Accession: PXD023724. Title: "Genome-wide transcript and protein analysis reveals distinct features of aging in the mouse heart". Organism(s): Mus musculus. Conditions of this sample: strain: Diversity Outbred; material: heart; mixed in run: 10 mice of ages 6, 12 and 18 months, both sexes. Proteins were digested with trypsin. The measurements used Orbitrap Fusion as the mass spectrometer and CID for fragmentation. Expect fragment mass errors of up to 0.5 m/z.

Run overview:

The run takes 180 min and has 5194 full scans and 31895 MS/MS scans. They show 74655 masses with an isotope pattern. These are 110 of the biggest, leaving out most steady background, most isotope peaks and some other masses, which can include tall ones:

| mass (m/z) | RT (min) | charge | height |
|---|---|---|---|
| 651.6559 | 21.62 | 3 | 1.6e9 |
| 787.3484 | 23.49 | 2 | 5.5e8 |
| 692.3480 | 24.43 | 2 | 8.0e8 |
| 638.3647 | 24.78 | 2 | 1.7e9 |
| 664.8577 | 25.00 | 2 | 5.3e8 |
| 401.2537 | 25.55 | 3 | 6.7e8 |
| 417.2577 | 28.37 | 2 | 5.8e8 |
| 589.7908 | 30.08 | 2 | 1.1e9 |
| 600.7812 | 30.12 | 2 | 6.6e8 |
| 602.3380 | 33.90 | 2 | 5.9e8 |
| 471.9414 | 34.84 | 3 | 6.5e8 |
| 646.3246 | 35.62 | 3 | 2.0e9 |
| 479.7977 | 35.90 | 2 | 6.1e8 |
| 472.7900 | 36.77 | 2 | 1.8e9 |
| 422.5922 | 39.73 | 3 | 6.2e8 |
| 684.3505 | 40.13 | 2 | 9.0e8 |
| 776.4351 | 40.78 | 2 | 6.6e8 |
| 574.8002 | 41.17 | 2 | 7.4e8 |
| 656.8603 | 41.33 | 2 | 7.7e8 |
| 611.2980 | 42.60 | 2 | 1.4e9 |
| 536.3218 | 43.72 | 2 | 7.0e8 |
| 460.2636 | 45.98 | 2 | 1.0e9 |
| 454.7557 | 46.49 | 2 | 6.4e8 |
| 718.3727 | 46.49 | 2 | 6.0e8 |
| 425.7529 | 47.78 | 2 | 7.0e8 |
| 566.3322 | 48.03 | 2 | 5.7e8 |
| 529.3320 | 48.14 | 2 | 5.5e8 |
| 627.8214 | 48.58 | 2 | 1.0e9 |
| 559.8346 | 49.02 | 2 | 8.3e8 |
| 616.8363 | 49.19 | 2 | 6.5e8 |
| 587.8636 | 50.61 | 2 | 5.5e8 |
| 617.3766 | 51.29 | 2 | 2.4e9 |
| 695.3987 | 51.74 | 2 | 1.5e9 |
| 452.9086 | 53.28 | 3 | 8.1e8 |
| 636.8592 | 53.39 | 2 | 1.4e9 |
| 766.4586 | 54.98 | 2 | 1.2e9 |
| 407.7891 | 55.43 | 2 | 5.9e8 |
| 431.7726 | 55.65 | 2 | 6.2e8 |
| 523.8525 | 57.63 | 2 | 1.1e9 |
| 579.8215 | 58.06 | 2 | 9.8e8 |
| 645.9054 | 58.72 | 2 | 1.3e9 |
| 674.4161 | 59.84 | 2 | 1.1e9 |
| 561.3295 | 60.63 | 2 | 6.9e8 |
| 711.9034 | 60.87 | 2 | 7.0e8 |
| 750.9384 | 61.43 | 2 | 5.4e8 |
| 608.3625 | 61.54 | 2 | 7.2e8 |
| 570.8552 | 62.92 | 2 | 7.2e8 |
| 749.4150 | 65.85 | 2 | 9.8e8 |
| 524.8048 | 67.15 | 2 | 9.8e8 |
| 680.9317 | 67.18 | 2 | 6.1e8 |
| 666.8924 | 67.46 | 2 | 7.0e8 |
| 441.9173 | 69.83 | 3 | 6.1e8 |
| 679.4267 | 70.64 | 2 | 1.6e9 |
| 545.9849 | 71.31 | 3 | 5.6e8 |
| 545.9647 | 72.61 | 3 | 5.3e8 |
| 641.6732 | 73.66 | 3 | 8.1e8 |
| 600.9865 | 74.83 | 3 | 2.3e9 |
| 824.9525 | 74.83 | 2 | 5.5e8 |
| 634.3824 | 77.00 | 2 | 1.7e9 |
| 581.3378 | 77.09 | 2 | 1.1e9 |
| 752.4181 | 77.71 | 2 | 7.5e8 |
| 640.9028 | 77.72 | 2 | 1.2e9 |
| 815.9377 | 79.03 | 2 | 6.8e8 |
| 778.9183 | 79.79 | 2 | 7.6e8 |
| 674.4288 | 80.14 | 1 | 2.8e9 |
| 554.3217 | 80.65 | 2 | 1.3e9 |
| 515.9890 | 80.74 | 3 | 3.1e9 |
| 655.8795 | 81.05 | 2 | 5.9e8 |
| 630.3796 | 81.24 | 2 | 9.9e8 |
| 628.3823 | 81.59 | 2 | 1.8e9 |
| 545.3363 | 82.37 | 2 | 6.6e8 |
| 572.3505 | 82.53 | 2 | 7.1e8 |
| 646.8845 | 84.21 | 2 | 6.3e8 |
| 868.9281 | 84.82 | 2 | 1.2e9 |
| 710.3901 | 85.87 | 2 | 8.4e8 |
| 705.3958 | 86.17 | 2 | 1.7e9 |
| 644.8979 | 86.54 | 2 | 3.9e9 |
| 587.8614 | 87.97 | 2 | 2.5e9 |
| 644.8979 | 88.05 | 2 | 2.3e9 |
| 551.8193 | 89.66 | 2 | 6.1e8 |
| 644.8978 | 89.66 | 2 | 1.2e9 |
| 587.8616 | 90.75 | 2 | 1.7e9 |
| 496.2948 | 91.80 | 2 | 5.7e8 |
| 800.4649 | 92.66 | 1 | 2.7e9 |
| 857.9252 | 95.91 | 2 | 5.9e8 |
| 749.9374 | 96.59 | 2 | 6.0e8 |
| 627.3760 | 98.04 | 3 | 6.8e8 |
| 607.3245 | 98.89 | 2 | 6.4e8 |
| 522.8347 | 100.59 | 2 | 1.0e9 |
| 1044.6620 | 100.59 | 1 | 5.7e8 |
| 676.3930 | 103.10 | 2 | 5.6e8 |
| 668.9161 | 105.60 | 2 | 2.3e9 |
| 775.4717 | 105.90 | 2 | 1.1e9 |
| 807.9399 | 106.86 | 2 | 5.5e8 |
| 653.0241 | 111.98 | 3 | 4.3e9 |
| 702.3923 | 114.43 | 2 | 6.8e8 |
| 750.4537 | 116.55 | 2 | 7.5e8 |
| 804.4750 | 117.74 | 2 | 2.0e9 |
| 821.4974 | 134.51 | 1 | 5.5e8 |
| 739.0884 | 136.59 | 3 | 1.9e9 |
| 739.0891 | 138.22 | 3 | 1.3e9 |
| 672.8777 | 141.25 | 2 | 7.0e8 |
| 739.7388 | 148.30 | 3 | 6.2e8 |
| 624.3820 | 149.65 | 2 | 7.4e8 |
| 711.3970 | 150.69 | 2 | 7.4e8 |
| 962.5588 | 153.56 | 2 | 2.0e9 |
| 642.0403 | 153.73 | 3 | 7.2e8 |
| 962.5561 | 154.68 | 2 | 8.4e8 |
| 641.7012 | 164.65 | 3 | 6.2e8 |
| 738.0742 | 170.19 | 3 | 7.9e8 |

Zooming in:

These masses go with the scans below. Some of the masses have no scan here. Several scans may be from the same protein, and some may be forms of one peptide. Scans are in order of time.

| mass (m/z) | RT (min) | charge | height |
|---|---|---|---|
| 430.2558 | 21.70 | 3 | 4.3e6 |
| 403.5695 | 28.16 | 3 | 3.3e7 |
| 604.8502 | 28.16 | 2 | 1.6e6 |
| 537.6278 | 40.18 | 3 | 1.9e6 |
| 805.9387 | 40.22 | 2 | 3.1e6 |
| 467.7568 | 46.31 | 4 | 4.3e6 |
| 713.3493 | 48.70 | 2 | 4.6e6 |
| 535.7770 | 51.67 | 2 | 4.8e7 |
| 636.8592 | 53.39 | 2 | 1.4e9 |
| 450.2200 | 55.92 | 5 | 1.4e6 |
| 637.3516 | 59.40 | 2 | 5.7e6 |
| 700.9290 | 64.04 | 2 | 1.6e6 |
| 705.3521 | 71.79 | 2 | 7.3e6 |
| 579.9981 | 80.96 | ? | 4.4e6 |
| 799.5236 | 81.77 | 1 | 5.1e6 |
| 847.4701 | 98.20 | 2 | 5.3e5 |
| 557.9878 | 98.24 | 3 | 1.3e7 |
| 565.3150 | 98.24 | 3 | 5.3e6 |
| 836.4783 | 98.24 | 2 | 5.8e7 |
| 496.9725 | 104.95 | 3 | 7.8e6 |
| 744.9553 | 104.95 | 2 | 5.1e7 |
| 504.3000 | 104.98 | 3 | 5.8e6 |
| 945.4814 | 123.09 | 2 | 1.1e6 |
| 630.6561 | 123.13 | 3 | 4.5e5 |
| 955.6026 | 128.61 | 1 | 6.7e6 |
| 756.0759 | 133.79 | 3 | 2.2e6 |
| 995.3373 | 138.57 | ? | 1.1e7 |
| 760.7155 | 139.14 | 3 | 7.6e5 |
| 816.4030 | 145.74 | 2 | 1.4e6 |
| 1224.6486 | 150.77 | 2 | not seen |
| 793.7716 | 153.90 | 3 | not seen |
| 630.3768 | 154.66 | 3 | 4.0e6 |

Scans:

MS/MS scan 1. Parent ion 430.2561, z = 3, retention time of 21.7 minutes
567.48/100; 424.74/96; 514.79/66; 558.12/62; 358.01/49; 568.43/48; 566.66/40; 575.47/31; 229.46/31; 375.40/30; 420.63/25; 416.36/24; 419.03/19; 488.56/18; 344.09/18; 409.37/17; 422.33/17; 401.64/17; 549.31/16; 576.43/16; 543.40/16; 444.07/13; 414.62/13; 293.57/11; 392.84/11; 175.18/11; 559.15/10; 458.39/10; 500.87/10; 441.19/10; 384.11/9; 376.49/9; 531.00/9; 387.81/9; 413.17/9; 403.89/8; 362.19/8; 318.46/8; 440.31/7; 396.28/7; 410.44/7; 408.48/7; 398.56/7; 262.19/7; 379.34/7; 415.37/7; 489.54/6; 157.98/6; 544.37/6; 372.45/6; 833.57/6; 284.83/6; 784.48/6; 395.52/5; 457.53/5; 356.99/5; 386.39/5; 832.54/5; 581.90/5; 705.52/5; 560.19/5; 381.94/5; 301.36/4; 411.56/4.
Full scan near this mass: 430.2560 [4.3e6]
Peptide: [TMT6plex]-ARQESLLSR
P(correct): 0.99
Ions assigned:
y1 175.18
y2 262.19
y3 375.40
y4 488.56
y5 575.47
y7 832.54
b1 301.36
b2 457.53
b2++ 229.46
b3++ 293.57
b4++ 358.01
b5++ 401.64
b7++ 514.79
b8++ 558.12
b2-NH3 440.31
b3-H2O 567.48
parent-H2O+++ 424.74
y3 iso1 376.49
y4 iso1 489.54
b3-H2O iso1 568.43

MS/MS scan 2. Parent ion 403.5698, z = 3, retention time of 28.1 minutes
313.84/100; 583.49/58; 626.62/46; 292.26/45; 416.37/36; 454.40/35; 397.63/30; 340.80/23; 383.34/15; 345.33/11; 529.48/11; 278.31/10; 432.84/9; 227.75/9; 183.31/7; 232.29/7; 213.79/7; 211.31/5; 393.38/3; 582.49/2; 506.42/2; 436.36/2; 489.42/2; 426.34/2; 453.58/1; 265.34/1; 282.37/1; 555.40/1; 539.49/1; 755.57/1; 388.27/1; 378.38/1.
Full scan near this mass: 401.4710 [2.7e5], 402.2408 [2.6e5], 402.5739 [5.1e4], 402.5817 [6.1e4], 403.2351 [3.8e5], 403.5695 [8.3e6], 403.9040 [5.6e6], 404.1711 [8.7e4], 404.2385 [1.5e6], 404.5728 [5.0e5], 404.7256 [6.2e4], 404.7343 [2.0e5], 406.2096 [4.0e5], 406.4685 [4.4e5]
Peptide: [TMT6plex]-SHEPLALGR
P(correct): 0.99
Ions assigned:
y2 232.29
y3 345.33
y4 416.37
y5 529.48
y6 626.62
y6++ 313.84
y7 755.57
b2 454.40
b2++ 227.75
b3 583.49
b3++ 292.26
b4++ 340.80
b6++ 432.84

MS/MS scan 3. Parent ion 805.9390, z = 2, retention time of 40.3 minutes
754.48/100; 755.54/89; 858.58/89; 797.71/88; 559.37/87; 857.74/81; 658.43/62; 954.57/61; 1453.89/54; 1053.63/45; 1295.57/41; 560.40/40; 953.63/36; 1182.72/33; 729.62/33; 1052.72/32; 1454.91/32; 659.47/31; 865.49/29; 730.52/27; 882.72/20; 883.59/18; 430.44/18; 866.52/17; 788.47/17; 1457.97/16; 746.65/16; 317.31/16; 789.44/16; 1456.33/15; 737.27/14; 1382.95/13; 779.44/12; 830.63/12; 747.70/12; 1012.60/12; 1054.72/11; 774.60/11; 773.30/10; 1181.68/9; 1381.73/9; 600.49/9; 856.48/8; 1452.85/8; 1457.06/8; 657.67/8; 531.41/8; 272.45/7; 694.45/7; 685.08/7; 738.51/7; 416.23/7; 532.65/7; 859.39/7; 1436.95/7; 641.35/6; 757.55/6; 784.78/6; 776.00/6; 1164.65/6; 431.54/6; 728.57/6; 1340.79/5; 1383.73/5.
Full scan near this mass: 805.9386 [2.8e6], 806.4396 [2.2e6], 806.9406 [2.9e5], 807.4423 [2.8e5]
Peptide: [TMT6plex]-SLEVAQPGPSSGPR
P(correct): 0.99
Ions assigned:
y2 272.45
y4 416.23
y6 600.49
y7 657.67
y8 754.48
y9 882.72
y10 953.63
y11 1052.72
y12 1181.68
b1 317.31
b2 430.44
b3 559.37
b4 658.43
b5 729.62
b6 857.74
b7 954.57
b13 1436.95
y9-NH3 865.49
y12-NH3 1164.65
a3 531.41
b2 iso1 431.54
b3 iso1 560.40
b4 iso1 659.47
y9-NH3 iso1 866.52

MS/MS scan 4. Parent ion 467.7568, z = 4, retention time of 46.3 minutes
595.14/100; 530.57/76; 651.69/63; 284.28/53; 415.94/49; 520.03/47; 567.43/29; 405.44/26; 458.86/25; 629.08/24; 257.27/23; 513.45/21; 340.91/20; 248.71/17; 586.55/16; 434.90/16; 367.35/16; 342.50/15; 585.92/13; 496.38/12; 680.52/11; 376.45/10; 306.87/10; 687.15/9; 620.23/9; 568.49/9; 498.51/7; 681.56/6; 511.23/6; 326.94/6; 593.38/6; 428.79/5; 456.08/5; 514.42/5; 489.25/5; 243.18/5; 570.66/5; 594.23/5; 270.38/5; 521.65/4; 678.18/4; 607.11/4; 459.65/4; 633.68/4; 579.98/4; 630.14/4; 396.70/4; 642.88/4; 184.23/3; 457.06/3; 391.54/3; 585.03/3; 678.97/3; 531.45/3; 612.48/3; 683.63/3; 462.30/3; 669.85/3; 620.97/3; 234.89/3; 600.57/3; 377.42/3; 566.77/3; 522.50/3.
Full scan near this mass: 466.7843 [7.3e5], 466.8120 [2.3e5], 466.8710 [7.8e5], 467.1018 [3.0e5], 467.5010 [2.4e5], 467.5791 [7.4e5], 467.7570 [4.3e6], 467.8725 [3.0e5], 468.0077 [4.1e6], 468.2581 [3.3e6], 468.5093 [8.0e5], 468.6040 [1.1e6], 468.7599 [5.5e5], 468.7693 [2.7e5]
Peptide: [TMT6plex]-HEALENDFAVHK[TMT6plex]
P(correct): 0.99
Ions assigned:
y1 376.45
y2 513.45
y2++ 257.27
y3 612.48
y3++ 306.87
y4 683.63
y4++ 342.50
y5++ 415.94
y7++ 530.57
y8++ 595.14
y9++ 651.69
y9+++ 434.90
y10++ 687.15
b1 367.35
b2 496.38
b2++ 248.71
b3 567.43
b3++ 284.28
b4 680.52
b4++ 340.91
b5++ 405.44
b6++ 462.30
b7++ 520.03
b8++ 593.38
b9++ 629.08
y8-H2O++ 585.92
y1 iso1 377.42
y2 iso1 514.42
b3 iso1 568.49

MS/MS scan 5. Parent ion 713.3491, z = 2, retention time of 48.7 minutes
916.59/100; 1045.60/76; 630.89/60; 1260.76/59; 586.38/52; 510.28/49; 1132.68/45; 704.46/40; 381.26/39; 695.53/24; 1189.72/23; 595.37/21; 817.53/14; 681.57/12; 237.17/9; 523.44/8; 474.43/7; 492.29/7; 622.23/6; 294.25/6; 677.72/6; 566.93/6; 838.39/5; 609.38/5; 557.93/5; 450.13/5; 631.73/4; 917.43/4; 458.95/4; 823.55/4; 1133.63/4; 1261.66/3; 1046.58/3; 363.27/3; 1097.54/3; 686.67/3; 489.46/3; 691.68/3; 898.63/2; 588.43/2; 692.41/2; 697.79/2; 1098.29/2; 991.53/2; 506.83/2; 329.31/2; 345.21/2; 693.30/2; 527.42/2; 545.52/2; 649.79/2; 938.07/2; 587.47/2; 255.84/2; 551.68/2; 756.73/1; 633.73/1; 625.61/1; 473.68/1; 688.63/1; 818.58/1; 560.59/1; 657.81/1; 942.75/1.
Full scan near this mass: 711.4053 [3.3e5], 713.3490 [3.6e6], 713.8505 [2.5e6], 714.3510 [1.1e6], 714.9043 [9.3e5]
Peptide: [TMT6plex]-VC[Carbamidomethyl]VQTVESGAM[Oxidation]
P(correct): 0.99
Ions assigned:
y2 237.17
y3 294.25
y4 381.26
y5 510.28
y6 609.38
y8 838.39
y10 1097.54
b2 489.46
b3 588.43
b5 817.53
b6 916.59
b7 1045.60
b8 1132.68
b9 1189.72
b10 1260.76
y4-H2O 363.27
y5-H2O 492.29
y7-H2O 692.41
b6-H2O 898.63
parent-H2O++ 704.46
b5 iso1 818.58
b6 iso1 917.43
b7 iso1 1046.58
b8 iso1 1133.63
b10 iso1 1261.66

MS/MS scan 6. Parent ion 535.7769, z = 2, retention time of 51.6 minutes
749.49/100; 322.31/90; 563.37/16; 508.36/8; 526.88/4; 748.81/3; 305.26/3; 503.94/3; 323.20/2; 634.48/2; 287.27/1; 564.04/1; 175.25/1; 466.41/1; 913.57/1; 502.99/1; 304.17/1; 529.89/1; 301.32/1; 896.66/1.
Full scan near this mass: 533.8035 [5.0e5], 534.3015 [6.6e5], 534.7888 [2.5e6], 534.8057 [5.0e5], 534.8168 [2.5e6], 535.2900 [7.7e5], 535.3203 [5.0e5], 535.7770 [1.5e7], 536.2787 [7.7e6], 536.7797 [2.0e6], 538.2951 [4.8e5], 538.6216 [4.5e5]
Peptide: [TMT6plex]-AFN[Deamidated]ADFR
P(correct): 0.98
Ions assigned:
y1 175.25
y2 322.31
y4 508.36
b1 301.32
b3 563.37
b4 634.48
b5 749.49
y2-NH3 305.26
parent-H2O++ 526.88

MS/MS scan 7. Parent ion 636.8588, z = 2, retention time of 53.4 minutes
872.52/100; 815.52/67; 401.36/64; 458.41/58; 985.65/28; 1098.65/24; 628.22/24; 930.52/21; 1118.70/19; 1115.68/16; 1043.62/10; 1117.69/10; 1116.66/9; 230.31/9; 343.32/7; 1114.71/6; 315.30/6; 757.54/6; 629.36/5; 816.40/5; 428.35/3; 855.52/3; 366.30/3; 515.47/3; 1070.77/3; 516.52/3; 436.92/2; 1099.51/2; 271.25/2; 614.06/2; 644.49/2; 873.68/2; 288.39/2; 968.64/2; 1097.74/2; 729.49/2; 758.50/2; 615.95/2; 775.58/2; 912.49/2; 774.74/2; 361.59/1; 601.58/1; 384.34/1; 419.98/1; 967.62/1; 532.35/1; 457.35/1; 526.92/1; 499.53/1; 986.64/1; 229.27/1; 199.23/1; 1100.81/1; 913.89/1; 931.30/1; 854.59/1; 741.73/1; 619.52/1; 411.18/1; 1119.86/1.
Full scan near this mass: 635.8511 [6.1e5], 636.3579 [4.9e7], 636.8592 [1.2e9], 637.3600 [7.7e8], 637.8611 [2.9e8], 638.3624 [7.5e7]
Peptide: [TMT6plex]-LDGNQDLIR
P(correct): 0.99
Ions assigned:
y3 401.36
y7 815.52
y8 930.52
b1 343.32
b2 458.41
b3 515.47
b5 757.54
b6 872.52
b7 985.65
b8 1098.65
y2-NH3 271.25
b6-NH3 855.52
a1 315.30
a8 1070.77
parent-H2O++ 628.22
y7 iso1 816.40
b6 iso1 873.68
b7 iso1 986.64
b8 iso1 1099.51

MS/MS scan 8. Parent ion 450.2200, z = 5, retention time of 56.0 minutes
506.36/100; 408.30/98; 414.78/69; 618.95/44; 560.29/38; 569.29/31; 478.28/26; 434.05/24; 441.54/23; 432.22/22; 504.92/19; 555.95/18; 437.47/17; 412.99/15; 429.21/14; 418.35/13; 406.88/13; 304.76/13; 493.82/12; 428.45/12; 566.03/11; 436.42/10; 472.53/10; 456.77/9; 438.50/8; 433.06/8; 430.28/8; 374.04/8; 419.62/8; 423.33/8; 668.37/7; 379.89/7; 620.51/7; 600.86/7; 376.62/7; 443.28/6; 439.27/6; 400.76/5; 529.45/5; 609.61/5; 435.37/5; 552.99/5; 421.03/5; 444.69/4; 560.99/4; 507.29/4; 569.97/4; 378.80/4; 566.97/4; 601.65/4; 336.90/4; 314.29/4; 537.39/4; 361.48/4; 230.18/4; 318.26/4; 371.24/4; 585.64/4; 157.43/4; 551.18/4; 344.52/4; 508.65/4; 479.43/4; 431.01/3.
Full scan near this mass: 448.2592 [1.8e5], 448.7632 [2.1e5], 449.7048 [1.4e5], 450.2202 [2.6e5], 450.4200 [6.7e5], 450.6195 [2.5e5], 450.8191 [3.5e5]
Peptide: unassigned

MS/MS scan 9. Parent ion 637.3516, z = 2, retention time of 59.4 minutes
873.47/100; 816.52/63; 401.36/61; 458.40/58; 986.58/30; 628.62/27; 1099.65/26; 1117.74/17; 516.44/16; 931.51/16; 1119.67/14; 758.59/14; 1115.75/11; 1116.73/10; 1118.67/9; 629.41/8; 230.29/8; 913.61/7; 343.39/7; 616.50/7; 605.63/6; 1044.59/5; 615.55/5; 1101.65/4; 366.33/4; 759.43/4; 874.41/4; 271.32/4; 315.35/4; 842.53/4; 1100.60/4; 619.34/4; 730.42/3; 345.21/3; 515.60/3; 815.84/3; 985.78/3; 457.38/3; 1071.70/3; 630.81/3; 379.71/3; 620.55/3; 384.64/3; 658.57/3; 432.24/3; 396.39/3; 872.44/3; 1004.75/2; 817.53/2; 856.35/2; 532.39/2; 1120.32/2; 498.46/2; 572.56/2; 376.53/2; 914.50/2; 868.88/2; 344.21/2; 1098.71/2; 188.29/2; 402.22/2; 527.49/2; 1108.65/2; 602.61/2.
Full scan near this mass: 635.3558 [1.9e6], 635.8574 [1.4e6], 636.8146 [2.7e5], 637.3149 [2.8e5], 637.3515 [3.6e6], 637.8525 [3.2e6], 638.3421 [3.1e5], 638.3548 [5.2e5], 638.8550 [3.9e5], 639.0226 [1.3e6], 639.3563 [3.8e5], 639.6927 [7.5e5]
Compared with scan 7, the neutral mass is about 0.99 Da heavier. Recurring here: that scan's b1, b2 and y3.
Peptide: [TMT6plex]-LDGNQ[Deamidated]DLIR
P(correct): 0.95
Ions assigned:
y3 401.36
y4 516.44
y7 816.52
y8 931.51
b1 343.39
b2 458.40
b5 758.59
b6 873.47
b7 986.58
b8 1099.65
y2-NH3 271.32
y4-H2O 498.46
y8-H2O 913.61
a1 315.35
a5 730.42
a8 1071.70
parent-H2O++ 628.62
y3 iso1 402.22
y7 iso1 817.53
b6 iso1 874.41
b8 iso1 1100.60

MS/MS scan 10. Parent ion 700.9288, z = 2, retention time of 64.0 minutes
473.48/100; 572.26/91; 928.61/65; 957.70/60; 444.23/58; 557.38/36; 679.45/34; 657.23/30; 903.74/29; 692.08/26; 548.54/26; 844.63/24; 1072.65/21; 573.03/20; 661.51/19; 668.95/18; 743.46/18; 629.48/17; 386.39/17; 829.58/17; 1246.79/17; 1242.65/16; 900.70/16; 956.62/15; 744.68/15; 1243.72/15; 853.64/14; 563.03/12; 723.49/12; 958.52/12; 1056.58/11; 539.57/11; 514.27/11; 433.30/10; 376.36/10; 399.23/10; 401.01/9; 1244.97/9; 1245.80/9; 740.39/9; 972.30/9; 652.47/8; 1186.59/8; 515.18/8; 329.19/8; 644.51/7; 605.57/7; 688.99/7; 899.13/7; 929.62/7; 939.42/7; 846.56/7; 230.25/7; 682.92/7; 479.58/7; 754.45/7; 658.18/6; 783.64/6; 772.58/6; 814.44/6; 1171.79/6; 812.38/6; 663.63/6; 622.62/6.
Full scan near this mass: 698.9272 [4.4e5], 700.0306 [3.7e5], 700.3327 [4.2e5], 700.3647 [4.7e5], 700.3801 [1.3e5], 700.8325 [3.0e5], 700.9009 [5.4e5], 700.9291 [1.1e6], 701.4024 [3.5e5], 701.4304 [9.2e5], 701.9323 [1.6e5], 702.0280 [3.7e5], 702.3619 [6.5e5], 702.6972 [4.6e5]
Peptide: [TMT6plex]-VDISQGVPK[TMT6plex]
P(correct): 0.99
Ions assigned:
y1 376.36
y2 473.48
y4 629.48
y6 844.63
y7 957.70
y7++ 479.58
y8 1072.65
b1 329.19
b2 444.23
b3 557.38
b4 644.51
b5 772.58
b6 829.58
b7 928.61
b5-H2O 754.45
b6-NH3 812.38
parent-H2O++ 692.08
b7 iso1 929.62
y7 iso1 958.52

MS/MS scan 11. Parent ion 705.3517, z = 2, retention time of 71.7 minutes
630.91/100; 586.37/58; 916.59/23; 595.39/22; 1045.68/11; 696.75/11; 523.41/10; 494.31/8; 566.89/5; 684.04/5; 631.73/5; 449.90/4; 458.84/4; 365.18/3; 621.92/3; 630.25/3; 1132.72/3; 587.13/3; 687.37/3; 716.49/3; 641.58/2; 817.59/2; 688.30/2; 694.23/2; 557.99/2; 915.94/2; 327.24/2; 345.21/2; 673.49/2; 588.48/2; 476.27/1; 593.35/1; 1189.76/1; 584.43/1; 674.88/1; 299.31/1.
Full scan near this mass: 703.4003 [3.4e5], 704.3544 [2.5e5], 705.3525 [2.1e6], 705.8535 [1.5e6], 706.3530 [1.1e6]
Against scan 5, this peptide measures about 15.99 Da lighter. Shared peaks include that scan's b3, b5, b6, b7, b8 and b9. Moved by the same mass: scan 5's y4 to 365.18, y5 to 494.31.
Peptide: [TMT6plex]-VC[Carbamidomethyl]VQTVESGAM
P(correct): 0.99
Ions assigned:
y4 365.18
y5 494.31
b3 588.48
b4 716.49
b5 817.59
b6 916.59
b7 1045.68
b8 1132.72
b9 1189.76
y5-H2O 476.27
parent-H2O++ 696.75

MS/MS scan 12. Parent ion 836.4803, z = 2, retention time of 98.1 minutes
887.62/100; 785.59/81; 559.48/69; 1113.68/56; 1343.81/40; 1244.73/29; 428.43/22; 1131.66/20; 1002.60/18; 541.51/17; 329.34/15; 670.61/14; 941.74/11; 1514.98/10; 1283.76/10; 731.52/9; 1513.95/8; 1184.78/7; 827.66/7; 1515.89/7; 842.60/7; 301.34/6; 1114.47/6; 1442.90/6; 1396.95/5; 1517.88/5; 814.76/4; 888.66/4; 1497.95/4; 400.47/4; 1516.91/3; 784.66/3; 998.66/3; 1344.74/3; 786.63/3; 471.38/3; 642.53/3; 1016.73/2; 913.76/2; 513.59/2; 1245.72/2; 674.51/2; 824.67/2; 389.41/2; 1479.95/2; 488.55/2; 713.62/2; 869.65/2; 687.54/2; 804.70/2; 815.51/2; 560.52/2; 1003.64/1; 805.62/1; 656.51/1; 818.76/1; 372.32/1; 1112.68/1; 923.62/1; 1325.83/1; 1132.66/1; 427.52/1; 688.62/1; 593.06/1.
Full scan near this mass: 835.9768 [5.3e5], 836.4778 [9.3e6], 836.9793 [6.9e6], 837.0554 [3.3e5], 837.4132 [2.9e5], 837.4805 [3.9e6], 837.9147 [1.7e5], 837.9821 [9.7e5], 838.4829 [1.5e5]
Peptide: [TMT6plex]-VVIEDGVGDAVLTR
P(correct): 0.99
Ions assigned:
y3 389.41
y5 559.48
y6 674.51
y7 731.52
y9 887.62
y10 1002.60
y11 1131.66
y12 1244.73
y13 1343.81
b1 329.34
b2 428.43
b3 541.51
b4 670.61
b5 785.59
b6 842.60
b7 941.74
b8 998.66
b9 1113.68
b10 1184.78
b11 1283.76
b12 1396.95
b13 1497.95
y4-NH3 471.38
y13-H2O 1325.83
b7-H2O 923.62
b13-H2O 1479.95
a1 301.34
a2 400.47
a4 642.53
a7 913.76
parent-H2O++ 827.66
y5 iso1 560.52
b5 iso1 786.63
y9 iso1 888.66
y10 iso1 1003.64
y11 iso1 1132.66
y12 iso1 1245.72
y13 iso1 1344.74

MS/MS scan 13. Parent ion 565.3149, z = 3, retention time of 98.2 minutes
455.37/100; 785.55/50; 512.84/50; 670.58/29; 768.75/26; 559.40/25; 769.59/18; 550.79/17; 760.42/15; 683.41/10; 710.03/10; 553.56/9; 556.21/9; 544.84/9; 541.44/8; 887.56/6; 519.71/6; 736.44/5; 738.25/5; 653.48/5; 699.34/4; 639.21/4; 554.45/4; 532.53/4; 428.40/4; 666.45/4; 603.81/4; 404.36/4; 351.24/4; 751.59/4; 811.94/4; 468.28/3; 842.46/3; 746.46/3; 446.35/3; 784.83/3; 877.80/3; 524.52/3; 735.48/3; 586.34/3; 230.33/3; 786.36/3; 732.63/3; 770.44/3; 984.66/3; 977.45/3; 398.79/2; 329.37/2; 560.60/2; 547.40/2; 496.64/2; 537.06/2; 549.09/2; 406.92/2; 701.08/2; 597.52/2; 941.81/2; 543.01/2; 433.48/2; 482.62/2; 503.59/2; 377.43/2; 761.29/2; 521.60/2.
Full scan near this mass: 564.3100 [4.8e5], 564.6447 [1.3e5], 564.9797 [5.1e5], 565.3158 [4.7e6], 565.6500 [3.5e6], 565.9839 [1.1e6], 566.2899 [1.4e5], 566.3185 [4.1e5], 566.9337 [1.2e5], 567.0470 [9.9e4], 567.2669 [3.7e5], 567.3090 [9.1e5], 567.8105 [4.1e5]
Compared with scan 12, this peptide measures about 21.98 Da heavier. The peaks in common include that scan's b1, b2, b3, b4, b5, b6 and y5.
Peptide: [TMT6plex]-VVIEDGVGDAVLTR with a sodium ion in place of a proton (+21.982 Da) (unlocalised)
P(correct): 0.90
Ions assigned:
y5 559.40
y9++ 455.37
y10++ 512.84
y13++ 683.41
b1 329.37
b2 428.40
b3 541.44
b4 670.58
b5 785.55
b6 842.46
b12++ 710.03
b13++ 760.42
y7-H2O 735.48
b5 iso1 786.36

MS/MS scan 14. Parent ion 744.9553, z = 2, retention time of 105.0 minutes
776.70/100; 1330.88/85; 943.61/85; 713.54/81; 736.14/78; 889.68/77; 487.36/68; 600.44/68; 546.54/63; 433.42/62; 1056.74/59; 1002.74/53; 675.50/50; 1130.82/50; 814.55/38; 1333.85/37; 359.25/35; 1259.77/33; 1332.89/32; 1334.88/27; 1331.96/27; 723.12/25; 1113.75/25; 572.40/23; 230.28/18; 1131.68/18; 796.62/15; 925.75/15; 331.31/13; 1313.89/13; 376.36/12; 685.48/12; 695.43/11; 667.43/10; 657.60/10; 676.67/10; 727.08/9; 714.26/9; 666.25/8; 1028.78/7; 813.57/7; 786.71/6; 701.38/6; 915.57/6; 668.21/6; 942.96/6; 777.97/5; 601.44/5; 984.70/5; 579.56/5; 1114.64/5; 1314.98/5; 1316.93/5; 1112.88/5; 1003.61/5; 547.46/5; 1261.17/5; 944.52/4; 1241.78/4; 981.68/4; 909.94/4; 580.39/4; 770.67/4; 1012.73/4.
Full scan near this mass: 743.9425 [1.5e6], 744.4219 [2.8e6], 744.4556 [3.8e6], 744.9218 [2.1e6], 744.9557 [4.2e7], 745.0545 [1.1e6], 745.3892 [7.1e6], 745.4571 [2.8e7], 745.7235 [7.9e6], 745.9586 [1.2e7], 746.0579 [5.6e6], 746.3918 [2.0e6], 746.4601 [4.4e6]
Peptide: [TMT6plex]-EQLLTELGK[TMT6plex]
P(correct): 0.99
Ions assigned:
y1 376.36
y2 433.42
y3 546.54
y4 675.50
y5 776.70
y6 889.68
y7 1002.74
y8 1130.82
b1 359.25
b2 487.36
b3 600.44
b4 713.54
b5 814.55
b6 943.61
b7 1056.74
b8 1113.75
y4-H2O 657.60
y7-H2O 984.70
y8-H2O 1112.88
b4-H2O 695.43
b5-H2O 796.62
b6-H2O 925.75
a1 331.31
a3 572.40
a6 915.57
a7 1028.78
parent-H2O++ 736.14
y3 iso1 547.46
b3 iso1 601.44
y4 iso1 676.67
b6 iso1 944.52
y7 iso1 1003.61
b8 iso1 1114.64
y8 iso1 1131.68

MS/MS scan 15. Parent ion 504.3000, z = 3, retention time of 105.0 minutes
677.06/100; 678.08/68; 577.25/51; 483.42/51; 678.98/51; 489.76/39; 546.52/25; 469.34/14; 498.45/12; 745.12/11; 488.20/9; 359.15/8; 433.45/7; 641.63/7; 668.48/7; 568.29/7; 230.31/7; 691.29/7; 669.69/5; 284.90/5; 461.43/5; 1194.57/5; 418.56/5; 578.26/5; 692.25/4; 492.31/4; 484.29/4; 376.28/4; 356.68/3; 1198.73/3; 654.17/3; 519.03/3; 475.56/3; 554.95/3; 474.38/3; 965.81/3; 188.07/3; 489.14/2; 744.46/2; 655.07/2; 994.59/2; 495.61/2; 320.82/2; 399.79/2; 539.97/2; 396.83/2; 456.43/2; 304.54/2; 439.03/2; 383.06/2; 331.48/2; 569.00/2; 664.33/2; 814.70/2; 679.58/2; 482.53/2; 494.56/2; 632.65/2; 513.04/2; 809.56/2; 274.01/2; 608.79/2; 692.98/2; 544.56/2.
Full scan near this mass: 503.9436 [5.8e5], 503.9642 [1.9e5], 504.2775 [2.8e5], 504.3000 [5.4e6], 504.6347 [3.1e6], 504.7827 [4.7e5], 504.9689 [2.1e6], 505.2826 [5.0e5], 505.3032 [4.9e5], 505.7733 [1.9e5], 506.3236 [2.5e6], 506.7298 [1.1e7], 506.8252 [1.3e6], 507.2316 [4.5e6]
Compared with scan 14, this peptide measures about 21.98 Da heavier. Shared peaks include that scan's y1, y2 and y3. Shifted by that mass: that scan's b6 to 965.81.
Peptide: [TMT6plex]-EQLLTELGK[TMT6plex], carrying a sodium ion in place of a proton (+21.982 Da) at an undetermined site
P(correct): 0.90
Ions assigned:
y1 376.28
y2 433.45
y3 546.52
y5++ 399.79
y6++ 456.43
y8++ 577.25
b6 965.81
b6++ 483.42
b7++ 539.97
b2-H2O 469.34
b6-H2O++ 474.38
parent-H2O+++ 498.45

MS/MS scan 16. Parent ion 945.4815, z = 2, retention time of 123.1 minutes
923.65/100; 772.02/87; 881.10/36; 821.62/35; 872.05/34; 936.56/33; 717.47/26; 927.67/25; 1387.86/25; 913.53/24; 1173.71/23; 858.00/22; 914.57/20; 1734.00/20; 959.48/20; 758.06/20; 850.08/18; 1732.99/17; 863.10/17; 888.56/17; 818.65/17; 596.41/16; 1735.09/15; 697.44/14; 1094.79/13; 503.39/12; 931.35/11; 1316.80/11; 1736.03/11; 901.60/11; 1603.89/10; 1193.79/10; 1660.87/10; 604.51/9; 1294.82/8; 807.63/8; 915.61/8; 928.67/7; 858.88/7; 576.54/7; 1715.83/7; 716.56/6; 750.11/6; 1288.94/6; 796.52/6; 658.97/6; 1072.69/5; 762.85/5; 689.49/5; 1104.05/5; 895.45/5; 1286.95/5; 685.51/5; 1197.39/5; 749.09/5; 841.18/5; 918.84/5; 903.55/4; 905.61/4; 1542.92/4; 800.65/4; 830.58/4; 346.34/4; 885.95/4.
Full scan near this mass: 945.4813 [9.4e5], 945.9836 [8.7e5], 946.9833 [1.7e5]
Peptide: [TMT6plex]-GSETLTLYVTPEVTE and a sodium ion in place of a proton (+21.982 Da), position not fixed by the fragments
P(correct): 0.90
Ions assigned:
y5 596.41
y6 697.44
y7 796.52
y8 959.48
y9 1072.69
y10 1173.71
y12 1387.86
y14 1603.89
b3 503.39
b4 604.51
b5 717.47
b6 818.65
b8 1094.79
b9 1193.79
b10 1294.82
b12 1542.92
b6-H2O 800.65
a2 346.34
a4 576.54
a5 689.49
parent-H2O++ 936.56

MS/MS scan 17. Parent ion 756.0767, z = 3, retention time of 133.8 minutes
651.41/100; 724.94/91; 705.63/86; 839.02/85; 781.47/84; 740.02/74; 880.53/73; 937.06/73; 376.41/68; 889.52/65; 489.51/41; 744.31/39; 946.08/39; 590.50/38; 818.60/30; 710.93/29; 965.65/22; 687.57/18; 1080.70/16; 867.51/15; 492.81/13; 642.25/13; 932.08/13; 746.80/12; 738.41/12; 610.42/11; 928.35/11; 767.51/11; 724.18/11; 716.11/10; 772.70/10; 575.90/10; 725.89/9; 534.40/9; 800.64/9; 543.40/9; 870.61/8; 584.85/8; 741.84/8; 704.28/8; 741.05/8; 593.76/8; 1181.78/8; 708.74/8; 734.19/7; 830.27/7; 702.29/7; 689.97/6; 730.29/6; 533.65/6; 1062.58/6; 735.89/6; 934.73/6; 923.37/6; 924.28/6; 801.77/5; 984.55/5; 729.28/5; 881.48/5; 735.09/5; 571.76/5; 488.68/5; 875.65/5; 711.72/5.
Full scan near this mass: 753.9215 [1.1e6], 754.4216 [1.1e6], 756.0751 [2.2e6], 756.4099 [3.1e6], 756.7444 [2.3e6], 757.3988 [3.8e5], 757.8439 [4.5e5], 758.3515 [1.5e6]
Peptide: [TMT6plex]-NEHFLNTTDFLDTIK[TMT6plex]
P(correct): 0.99
Ions assigned:
y1 376.41
y2 489.51
y3 590.50
y4 705.63
y5 818.60
y6 965.65
y7 1080.70
y8 1181.78
b3 610.42
b5 870.61
b6 984.55
b6++ 492.81
b7++ 543.40
b9++ 651.41
b10++ 724.94
b11++ 781.47
b12++ 839.02
b13++ 889.52
b14++ 946.08
y4-H2O 687.57
y5-H2O 800.64
y10-H2O++ 689.97
b7-H2O++ 534.40
b8-H2O++ 584.85
b10-H2O++ 716.11
b11-H2O++ 772.70
b13-H2O++ 880.53
b14-H2O++ 937.06
y5-H2O iso1 801.77

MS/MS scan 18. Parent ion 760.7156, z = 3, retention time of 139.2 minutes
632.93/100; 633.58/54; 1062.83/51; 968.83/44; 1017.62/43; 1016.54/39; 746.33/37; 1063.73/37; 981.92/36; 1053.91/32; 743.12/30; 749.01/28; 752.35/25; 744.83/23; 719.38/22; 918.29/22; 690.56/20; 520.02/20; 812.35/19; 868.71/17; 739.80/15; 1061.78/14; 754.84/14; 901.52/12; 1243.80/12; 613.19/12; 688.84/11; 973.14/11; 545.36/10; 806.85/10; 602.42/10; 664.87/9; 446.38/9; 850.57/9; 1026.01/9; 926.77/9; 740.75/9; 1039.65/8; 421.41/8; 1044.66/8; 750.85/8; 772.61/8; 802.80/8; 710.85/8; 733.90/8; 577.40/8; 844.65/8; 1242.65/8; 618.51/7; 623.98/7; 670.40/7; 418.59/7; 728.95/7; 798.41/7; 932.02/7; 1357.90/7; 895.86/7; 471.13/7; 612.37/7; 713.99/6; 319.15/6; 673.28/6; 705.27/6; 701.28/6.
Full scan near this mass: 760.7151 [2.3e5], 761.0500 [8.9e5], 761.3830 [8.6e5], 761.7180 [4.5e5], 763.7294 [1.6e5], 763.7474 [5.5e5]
Peptide: [TMT6plex]-DTPTQEDWLVSVLPEGSR, carrying a sodium ion in place of a proton (+21.982 Da) at an undetermined site
P(correct): 0.40
Ions assigned:
y3 319.15
y5 545.36
y8 844.65
y11 1242.65
y12++ 690.56
y16++ 918.29
y17++ 968.83
b2 446.38
b5 772.61
b6 901.52
b12++ 812.35
b13++ 868.71
b15++ 981.92
b17++ 1053.91
b12-H2O++ 802.80
b17-H2O++ 1044.66
y10-H2O++ or b7++ 520.02

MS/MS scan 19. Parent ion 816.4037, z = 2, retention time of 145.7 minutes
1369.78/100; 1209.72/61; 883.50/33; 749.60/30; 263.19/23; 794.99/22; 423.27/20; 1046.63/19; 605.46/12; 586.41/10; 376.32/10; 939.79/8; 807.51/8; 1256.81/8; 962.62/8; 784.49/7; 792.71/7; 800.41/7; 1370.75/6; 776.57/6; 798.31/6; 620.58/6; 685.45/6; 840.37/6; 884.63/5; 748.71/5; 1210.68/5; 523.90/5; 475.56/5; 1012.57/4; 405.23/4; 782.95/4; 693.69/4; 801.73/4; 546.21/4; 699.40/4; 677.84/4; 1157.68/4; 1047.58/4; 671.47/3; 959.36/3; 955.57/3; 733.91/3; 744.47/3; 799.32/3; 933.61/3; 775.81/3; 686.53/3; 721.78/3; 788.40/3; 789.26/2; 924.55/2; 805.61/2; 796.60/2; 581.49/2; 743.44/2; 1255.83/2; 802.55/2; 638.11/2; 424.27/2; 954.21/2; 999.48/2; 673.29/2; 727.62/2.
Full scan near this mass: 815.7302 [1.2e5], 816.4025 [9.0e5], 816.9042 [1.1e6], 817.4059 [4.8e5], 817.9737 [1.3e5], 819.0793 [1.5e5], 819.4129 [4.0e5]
Peptide: [TMT6plex]-YNIEPSLYC[Carbamidomethyl]PF
P(correct): 0.99
Ions assigned:
y2 263.19
y3 423.27
y4 586.41
y5 699.40
y7 883.50
y8 1012.57
b3 620.58
b4 749.60
b6 933.61
b7 1046.63
b8 1209.72
b9 1369.78
y3-H2O 405.23
parent-H2O++ 807.51
y3 iso1 424.27
y7 iso1 884.63
b7 iso1 1047.58
b8 iso1 1210.68
b9 iso1 1370.75

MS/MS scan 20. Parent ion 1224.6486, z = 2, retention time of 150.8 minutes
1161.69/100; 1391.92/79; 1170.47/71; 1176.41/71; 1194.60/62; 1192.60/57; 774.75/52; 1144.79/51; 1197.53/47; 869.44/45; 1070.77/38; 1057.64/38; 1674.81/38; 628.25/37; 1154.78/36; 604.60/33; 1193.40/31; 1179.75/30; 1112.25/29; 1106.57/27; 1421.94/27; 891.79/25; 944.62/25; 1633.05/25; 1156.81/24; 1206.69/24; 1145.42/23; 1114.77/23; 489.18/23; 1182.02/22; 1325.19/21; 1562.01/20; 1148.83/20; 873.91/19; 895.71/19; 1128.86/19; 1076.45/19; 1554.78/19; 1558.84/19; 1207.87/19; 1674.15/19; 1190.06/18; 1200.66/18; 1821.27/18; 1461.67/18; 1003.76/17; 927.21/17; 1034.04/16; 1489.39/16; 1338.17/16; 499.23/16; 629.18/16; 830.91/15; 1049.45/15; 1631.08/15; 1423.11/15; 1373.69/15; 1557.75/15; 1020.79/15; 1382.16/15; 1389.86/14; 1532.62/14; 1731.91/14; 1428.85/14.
Peptide: [Acetyl]-SQVAAESTAGLDQQFVGLDLK[TMT6plex]
P(correct): 0.99
Ions assigned:
y3 604.60
y5 774.75
y6 873.91
y7 1020.79
y8 1148.83
y10 1391.92
y12 1562.01
y13 1633.05
y15 1821.27
b5 499.23
b6 628.25
b10 944.62
b11 1057.64
b14 1428.85
b16 1674.81
b17 1731.91
y7-NH3 1003.76
b9-H2O 869.44
b15-H2O 1557.75
b15-NH3 1558.84
b6 iso1 629.18

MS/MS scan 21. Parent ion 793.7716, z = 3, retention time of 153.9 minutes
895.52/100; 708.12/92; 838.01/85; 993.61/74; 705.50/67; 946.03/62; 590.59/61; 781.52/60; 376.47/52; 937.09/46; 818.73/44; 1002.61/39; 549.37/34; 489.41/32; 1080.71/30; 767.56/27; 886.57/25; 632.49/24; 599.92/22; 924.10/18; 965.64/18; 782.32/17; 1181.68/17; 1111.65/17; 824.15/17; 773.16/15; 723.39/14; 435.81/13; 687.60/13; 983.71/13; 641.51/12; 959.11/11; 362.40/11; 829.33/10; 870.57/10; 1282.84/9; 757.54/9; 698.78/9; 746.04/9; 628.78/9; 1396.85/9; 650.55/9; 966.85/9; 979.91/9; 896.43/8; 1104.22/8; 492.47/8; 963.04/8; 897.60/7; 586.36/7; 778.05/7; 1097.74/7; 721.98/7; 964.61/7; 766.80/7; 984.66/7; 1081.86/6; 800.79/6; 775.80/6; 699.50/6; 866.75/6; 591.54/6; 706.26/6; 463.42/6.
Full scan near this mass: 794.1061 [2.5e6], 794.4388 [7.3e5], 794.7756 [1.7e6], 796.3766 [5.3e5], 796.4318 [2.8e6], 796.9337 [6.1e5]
Compared with scan 17, the neutral mass is about 113.08 Da heavier. Shared peaks include scan 17's y1, y2, y3, y4, y5, y6, y7 and y8. Moved by the same mass, divided by the ion's charge: scan 17's b3 to 723.39 (b4 here), b5 to 983.71 (b6 here), b6 to 1097.74 (b7 here), b6++ to 549.37 (b7++ here), b7++ to 599.92 (b8++ here).
Peptide: [TMT6plex]-LNEHFLNTTDFLDTIK[TMT6plex]
P(correct): 0.99
Ions assigned:
y1 376.47
y2 489.41
y3 590.59
y4 705.50
y5 818.73
y6 965.64
y7 1080.71
y8 1181.68
y9 1282.84
y10 1396.85
b3 586.36
b4 723.39
b4++ 362.40
b5 870.57
b5++ 435.81
b6 983.71
b6++ 492.47
b7 1097.74
b7++ 549.37
b8++ 599.92
b9++ 650.55
b10++ 708.12
b11++ 781.52
b12++ 838.01
b13++ 895.52
b14++ 946.03
b15++ 1002.61
b9-H2O++ 641.51
b13-H2O++ 886.57
b14-H2O++ 937.09
b15-H2O++ 993.61
y10++ or b10-H2O++ 698.78
y12++ or b12-H2O++ 829.33
b6 iso1 984.66
y7 iso1 1081.86

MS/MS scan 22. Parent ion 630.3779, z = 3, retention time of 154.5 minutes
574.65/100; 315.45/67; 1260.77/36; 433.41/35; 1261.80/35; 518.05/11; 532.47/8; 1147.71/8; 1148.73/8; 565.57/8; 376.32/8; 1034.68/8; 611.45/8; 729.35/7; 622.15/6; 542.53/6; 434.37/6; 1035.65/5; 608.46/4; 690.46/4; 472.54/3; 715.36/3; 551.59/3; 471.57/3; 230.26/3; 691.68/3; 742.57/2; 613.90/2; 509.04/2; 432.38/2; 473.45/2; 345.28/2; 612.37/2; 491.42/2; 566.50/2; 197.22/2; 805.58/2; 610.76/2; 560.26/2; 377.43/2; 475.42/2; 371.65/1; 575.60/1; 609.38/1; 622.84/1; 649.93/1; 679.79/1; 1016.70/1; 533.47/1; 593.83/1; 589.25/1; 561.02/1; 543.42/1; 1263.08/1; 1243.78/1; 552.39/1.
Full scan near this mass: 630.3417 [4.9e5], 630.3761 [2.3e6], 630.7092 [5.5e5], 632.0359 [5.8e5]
Peptide: [TMT6plex]-IFTVDNN[Deamidated]LLPVGK[TMT6plex]
P(correct): 0.50
Alternatives: [TMT6plex]-IFTVDN[Deamidated]NLLPVGK[TMT6plex] (0.45)
Same sequence; the site is what is uncertain.
Ions assigned under the best match:
y1 376.32
y2 433.41
y3 532.47
y5 742.57
b4 690.46
b7 1034.68
b7++ 518.05
b8 1147.71
b8++ 574.65
b9 1260.77
y4-H2O 611.45
b2-H2O 472.54
b7-H2O++ 509.04
b8-H2O++ 565.57
b9-H2O++ 622.15
y4++ or a1 315.45
y1 iso1 377.43
y2 iso1 434.37
y3 iso1 533.47
y4-H2O iso1 612.37
b7 iso1 1035.65
b9 iso1 1261.80

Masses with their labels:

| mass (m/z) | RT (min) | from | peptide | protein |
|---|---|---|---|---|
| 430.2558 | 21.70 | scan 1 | [TMT6plex]-ARQESLLSR | Spta1 |
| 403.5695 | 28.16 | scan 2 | [TMT6plex]-SHEPLALGR | Hspg2 |
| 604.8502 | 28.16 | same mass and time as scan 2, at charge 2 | [TMT6plex]-SHEPLALGR | Hspg2 |
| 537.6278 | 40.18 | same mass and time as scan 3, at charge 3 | [TMT6plex]-SLEVAQPGPSSGPR | a variant or close relative of Hspg2 |
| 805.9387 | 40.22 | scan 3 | [TMT6plex]-SLEVAQPGPSSGPR | a variant or close relative of Hspg2 |
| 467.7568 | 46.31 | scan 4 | [TMT6plex]-HEALENDFAVHK[TMT6plex] | Spta1 |
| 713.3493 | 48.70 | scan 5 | [TMT6plex]-VC[Carbamidomethyl]VQTVESGAM[Oxidation] | Idh2 |
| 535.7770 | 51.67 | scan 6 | [TMT6plex]-AFN[Deamidated]ADFR | Ivd (or a close relative) |
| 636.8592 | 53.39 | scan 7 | [TMT6plex]-LDGNQDLIR | Idh2 |
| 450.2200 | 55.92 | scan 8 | no label | - |
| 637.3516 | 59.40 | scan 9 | [TMT6plex]-LDGNQ[Deamidated]DLIR | Idh2 |
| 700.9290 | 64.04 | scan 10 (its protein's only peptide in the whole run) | [TMT6plex]-VDISQGVPK[TMT6plex] | Nmd3 (rests on one peptide) |
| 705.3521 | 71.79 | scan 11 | [TMT6plex]-VC[Carbamidomethyl]VQTVESGAM | Idh2 |
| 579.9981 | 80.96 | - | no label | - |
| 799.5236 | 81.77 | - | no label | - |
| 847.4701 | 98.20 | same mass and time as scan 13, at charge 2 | [TMT6plex]-VVIEDGVGDAVLTR with a sodium ion in place of a proton (+21.982 Da) (unlocalised) | C3 |
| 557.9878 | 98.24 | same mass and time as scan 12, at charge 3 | [TMT6plex]-VVIEDGVGDAVLTR | C3 |
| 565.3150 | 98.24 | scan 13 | [TMT6plex]-VVIEDGVGDAVLTR, carrying a sodium ion in place of a proton (+21.982 Da) at an undetermined site | C3 |
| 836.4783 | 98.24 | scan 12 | [TMT6plex]-VVIEDGVGDAVLTR | C3 |
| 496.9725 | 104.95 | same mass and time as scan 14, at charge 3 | [TMT6plex]-EQLLTELGK[TMT6plex] | Spta1 |
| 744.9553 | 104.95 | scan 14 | [TMT6plex]-EQLLTELGK[TMT6plex] | Spta1 |
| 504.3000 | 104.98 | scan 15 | [TMT6plex]-EQLLTELGK[TMT6plex] with a sodium ion in place of a proton (+21.982 Da); the site is not settled | Spta1 |
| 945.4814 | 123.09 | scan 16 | [TMT6plex]-GSETLTLYVTPEVTE + a sodium ion in place of a proton (+21.982 Da) (site open) | Htra2 |
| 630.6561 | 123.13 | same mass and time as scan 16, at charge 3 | [TMT6plex]-GSETLTLYVTPEVTE with a sodium ion in place of a proton (+21.982 Da); the site is not settled | Htra2 |
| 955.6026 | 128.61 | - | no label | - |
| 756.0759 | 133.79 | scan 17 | [TMT6plex]-NEHFLNTTDFLDTIK[TMT6plex] | Idh2 |
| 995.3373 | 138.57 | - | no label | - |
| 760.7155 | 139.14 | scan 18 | [TMT6plex]-DTPTQEDWLVSVLPEGSR with a sodium ion in place of a proton (+21.982 Da) (unlocalised) (only a guess) | Xpnpep1, if the peptide is right |
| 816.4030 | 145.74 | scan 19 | [TMT6plex]-YNIEPSLYC[Carbamidomethyl]PF | Mipep |
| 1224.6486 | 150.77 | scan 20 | [Acetyl]-SQVAAESTAGLDQQFVGLDLK[TMT6plex] | Ddx3y |
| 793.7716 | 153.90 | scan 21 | [TMT6plex]-LNEHFLNTTDFLDTIK[TMT6plex] | Idh2 |
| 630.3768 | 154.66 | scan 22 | [TMT6plex]-IFTVDNN[Deamidated]LLPVGK[TMT6plex] (site uncertain) | C3 |

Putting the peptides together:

- Scans 1, 4, 14 and 15: 3 peptides of Spectrin alpha chain, erythrocytic 1 (Spta1, P08032). These scans cover residues 764-772, 1485-1493 and 1859-1870 of its 2415 residues.
- Scans 2 and 3: 2 peptides of Basement membrane-specific heparan sulfate proteoglycan core protein (Hspg2, Q05793) or of its close relatives.
- Scans 5, 7, 9, 11, 17 and 21: 4 peptides of Isocitrate dehydrogenase [NADP], mitochondrial (Idh2, P54071). These scans cover residues 385-393, 401-411 and 427-442 of its 452 residues.
- Scans 12, 13 and 22: 2 peptides of Complement C3 (C3, P01027). These scans cover residues 150-162 and 292-305 of its 1663 residues.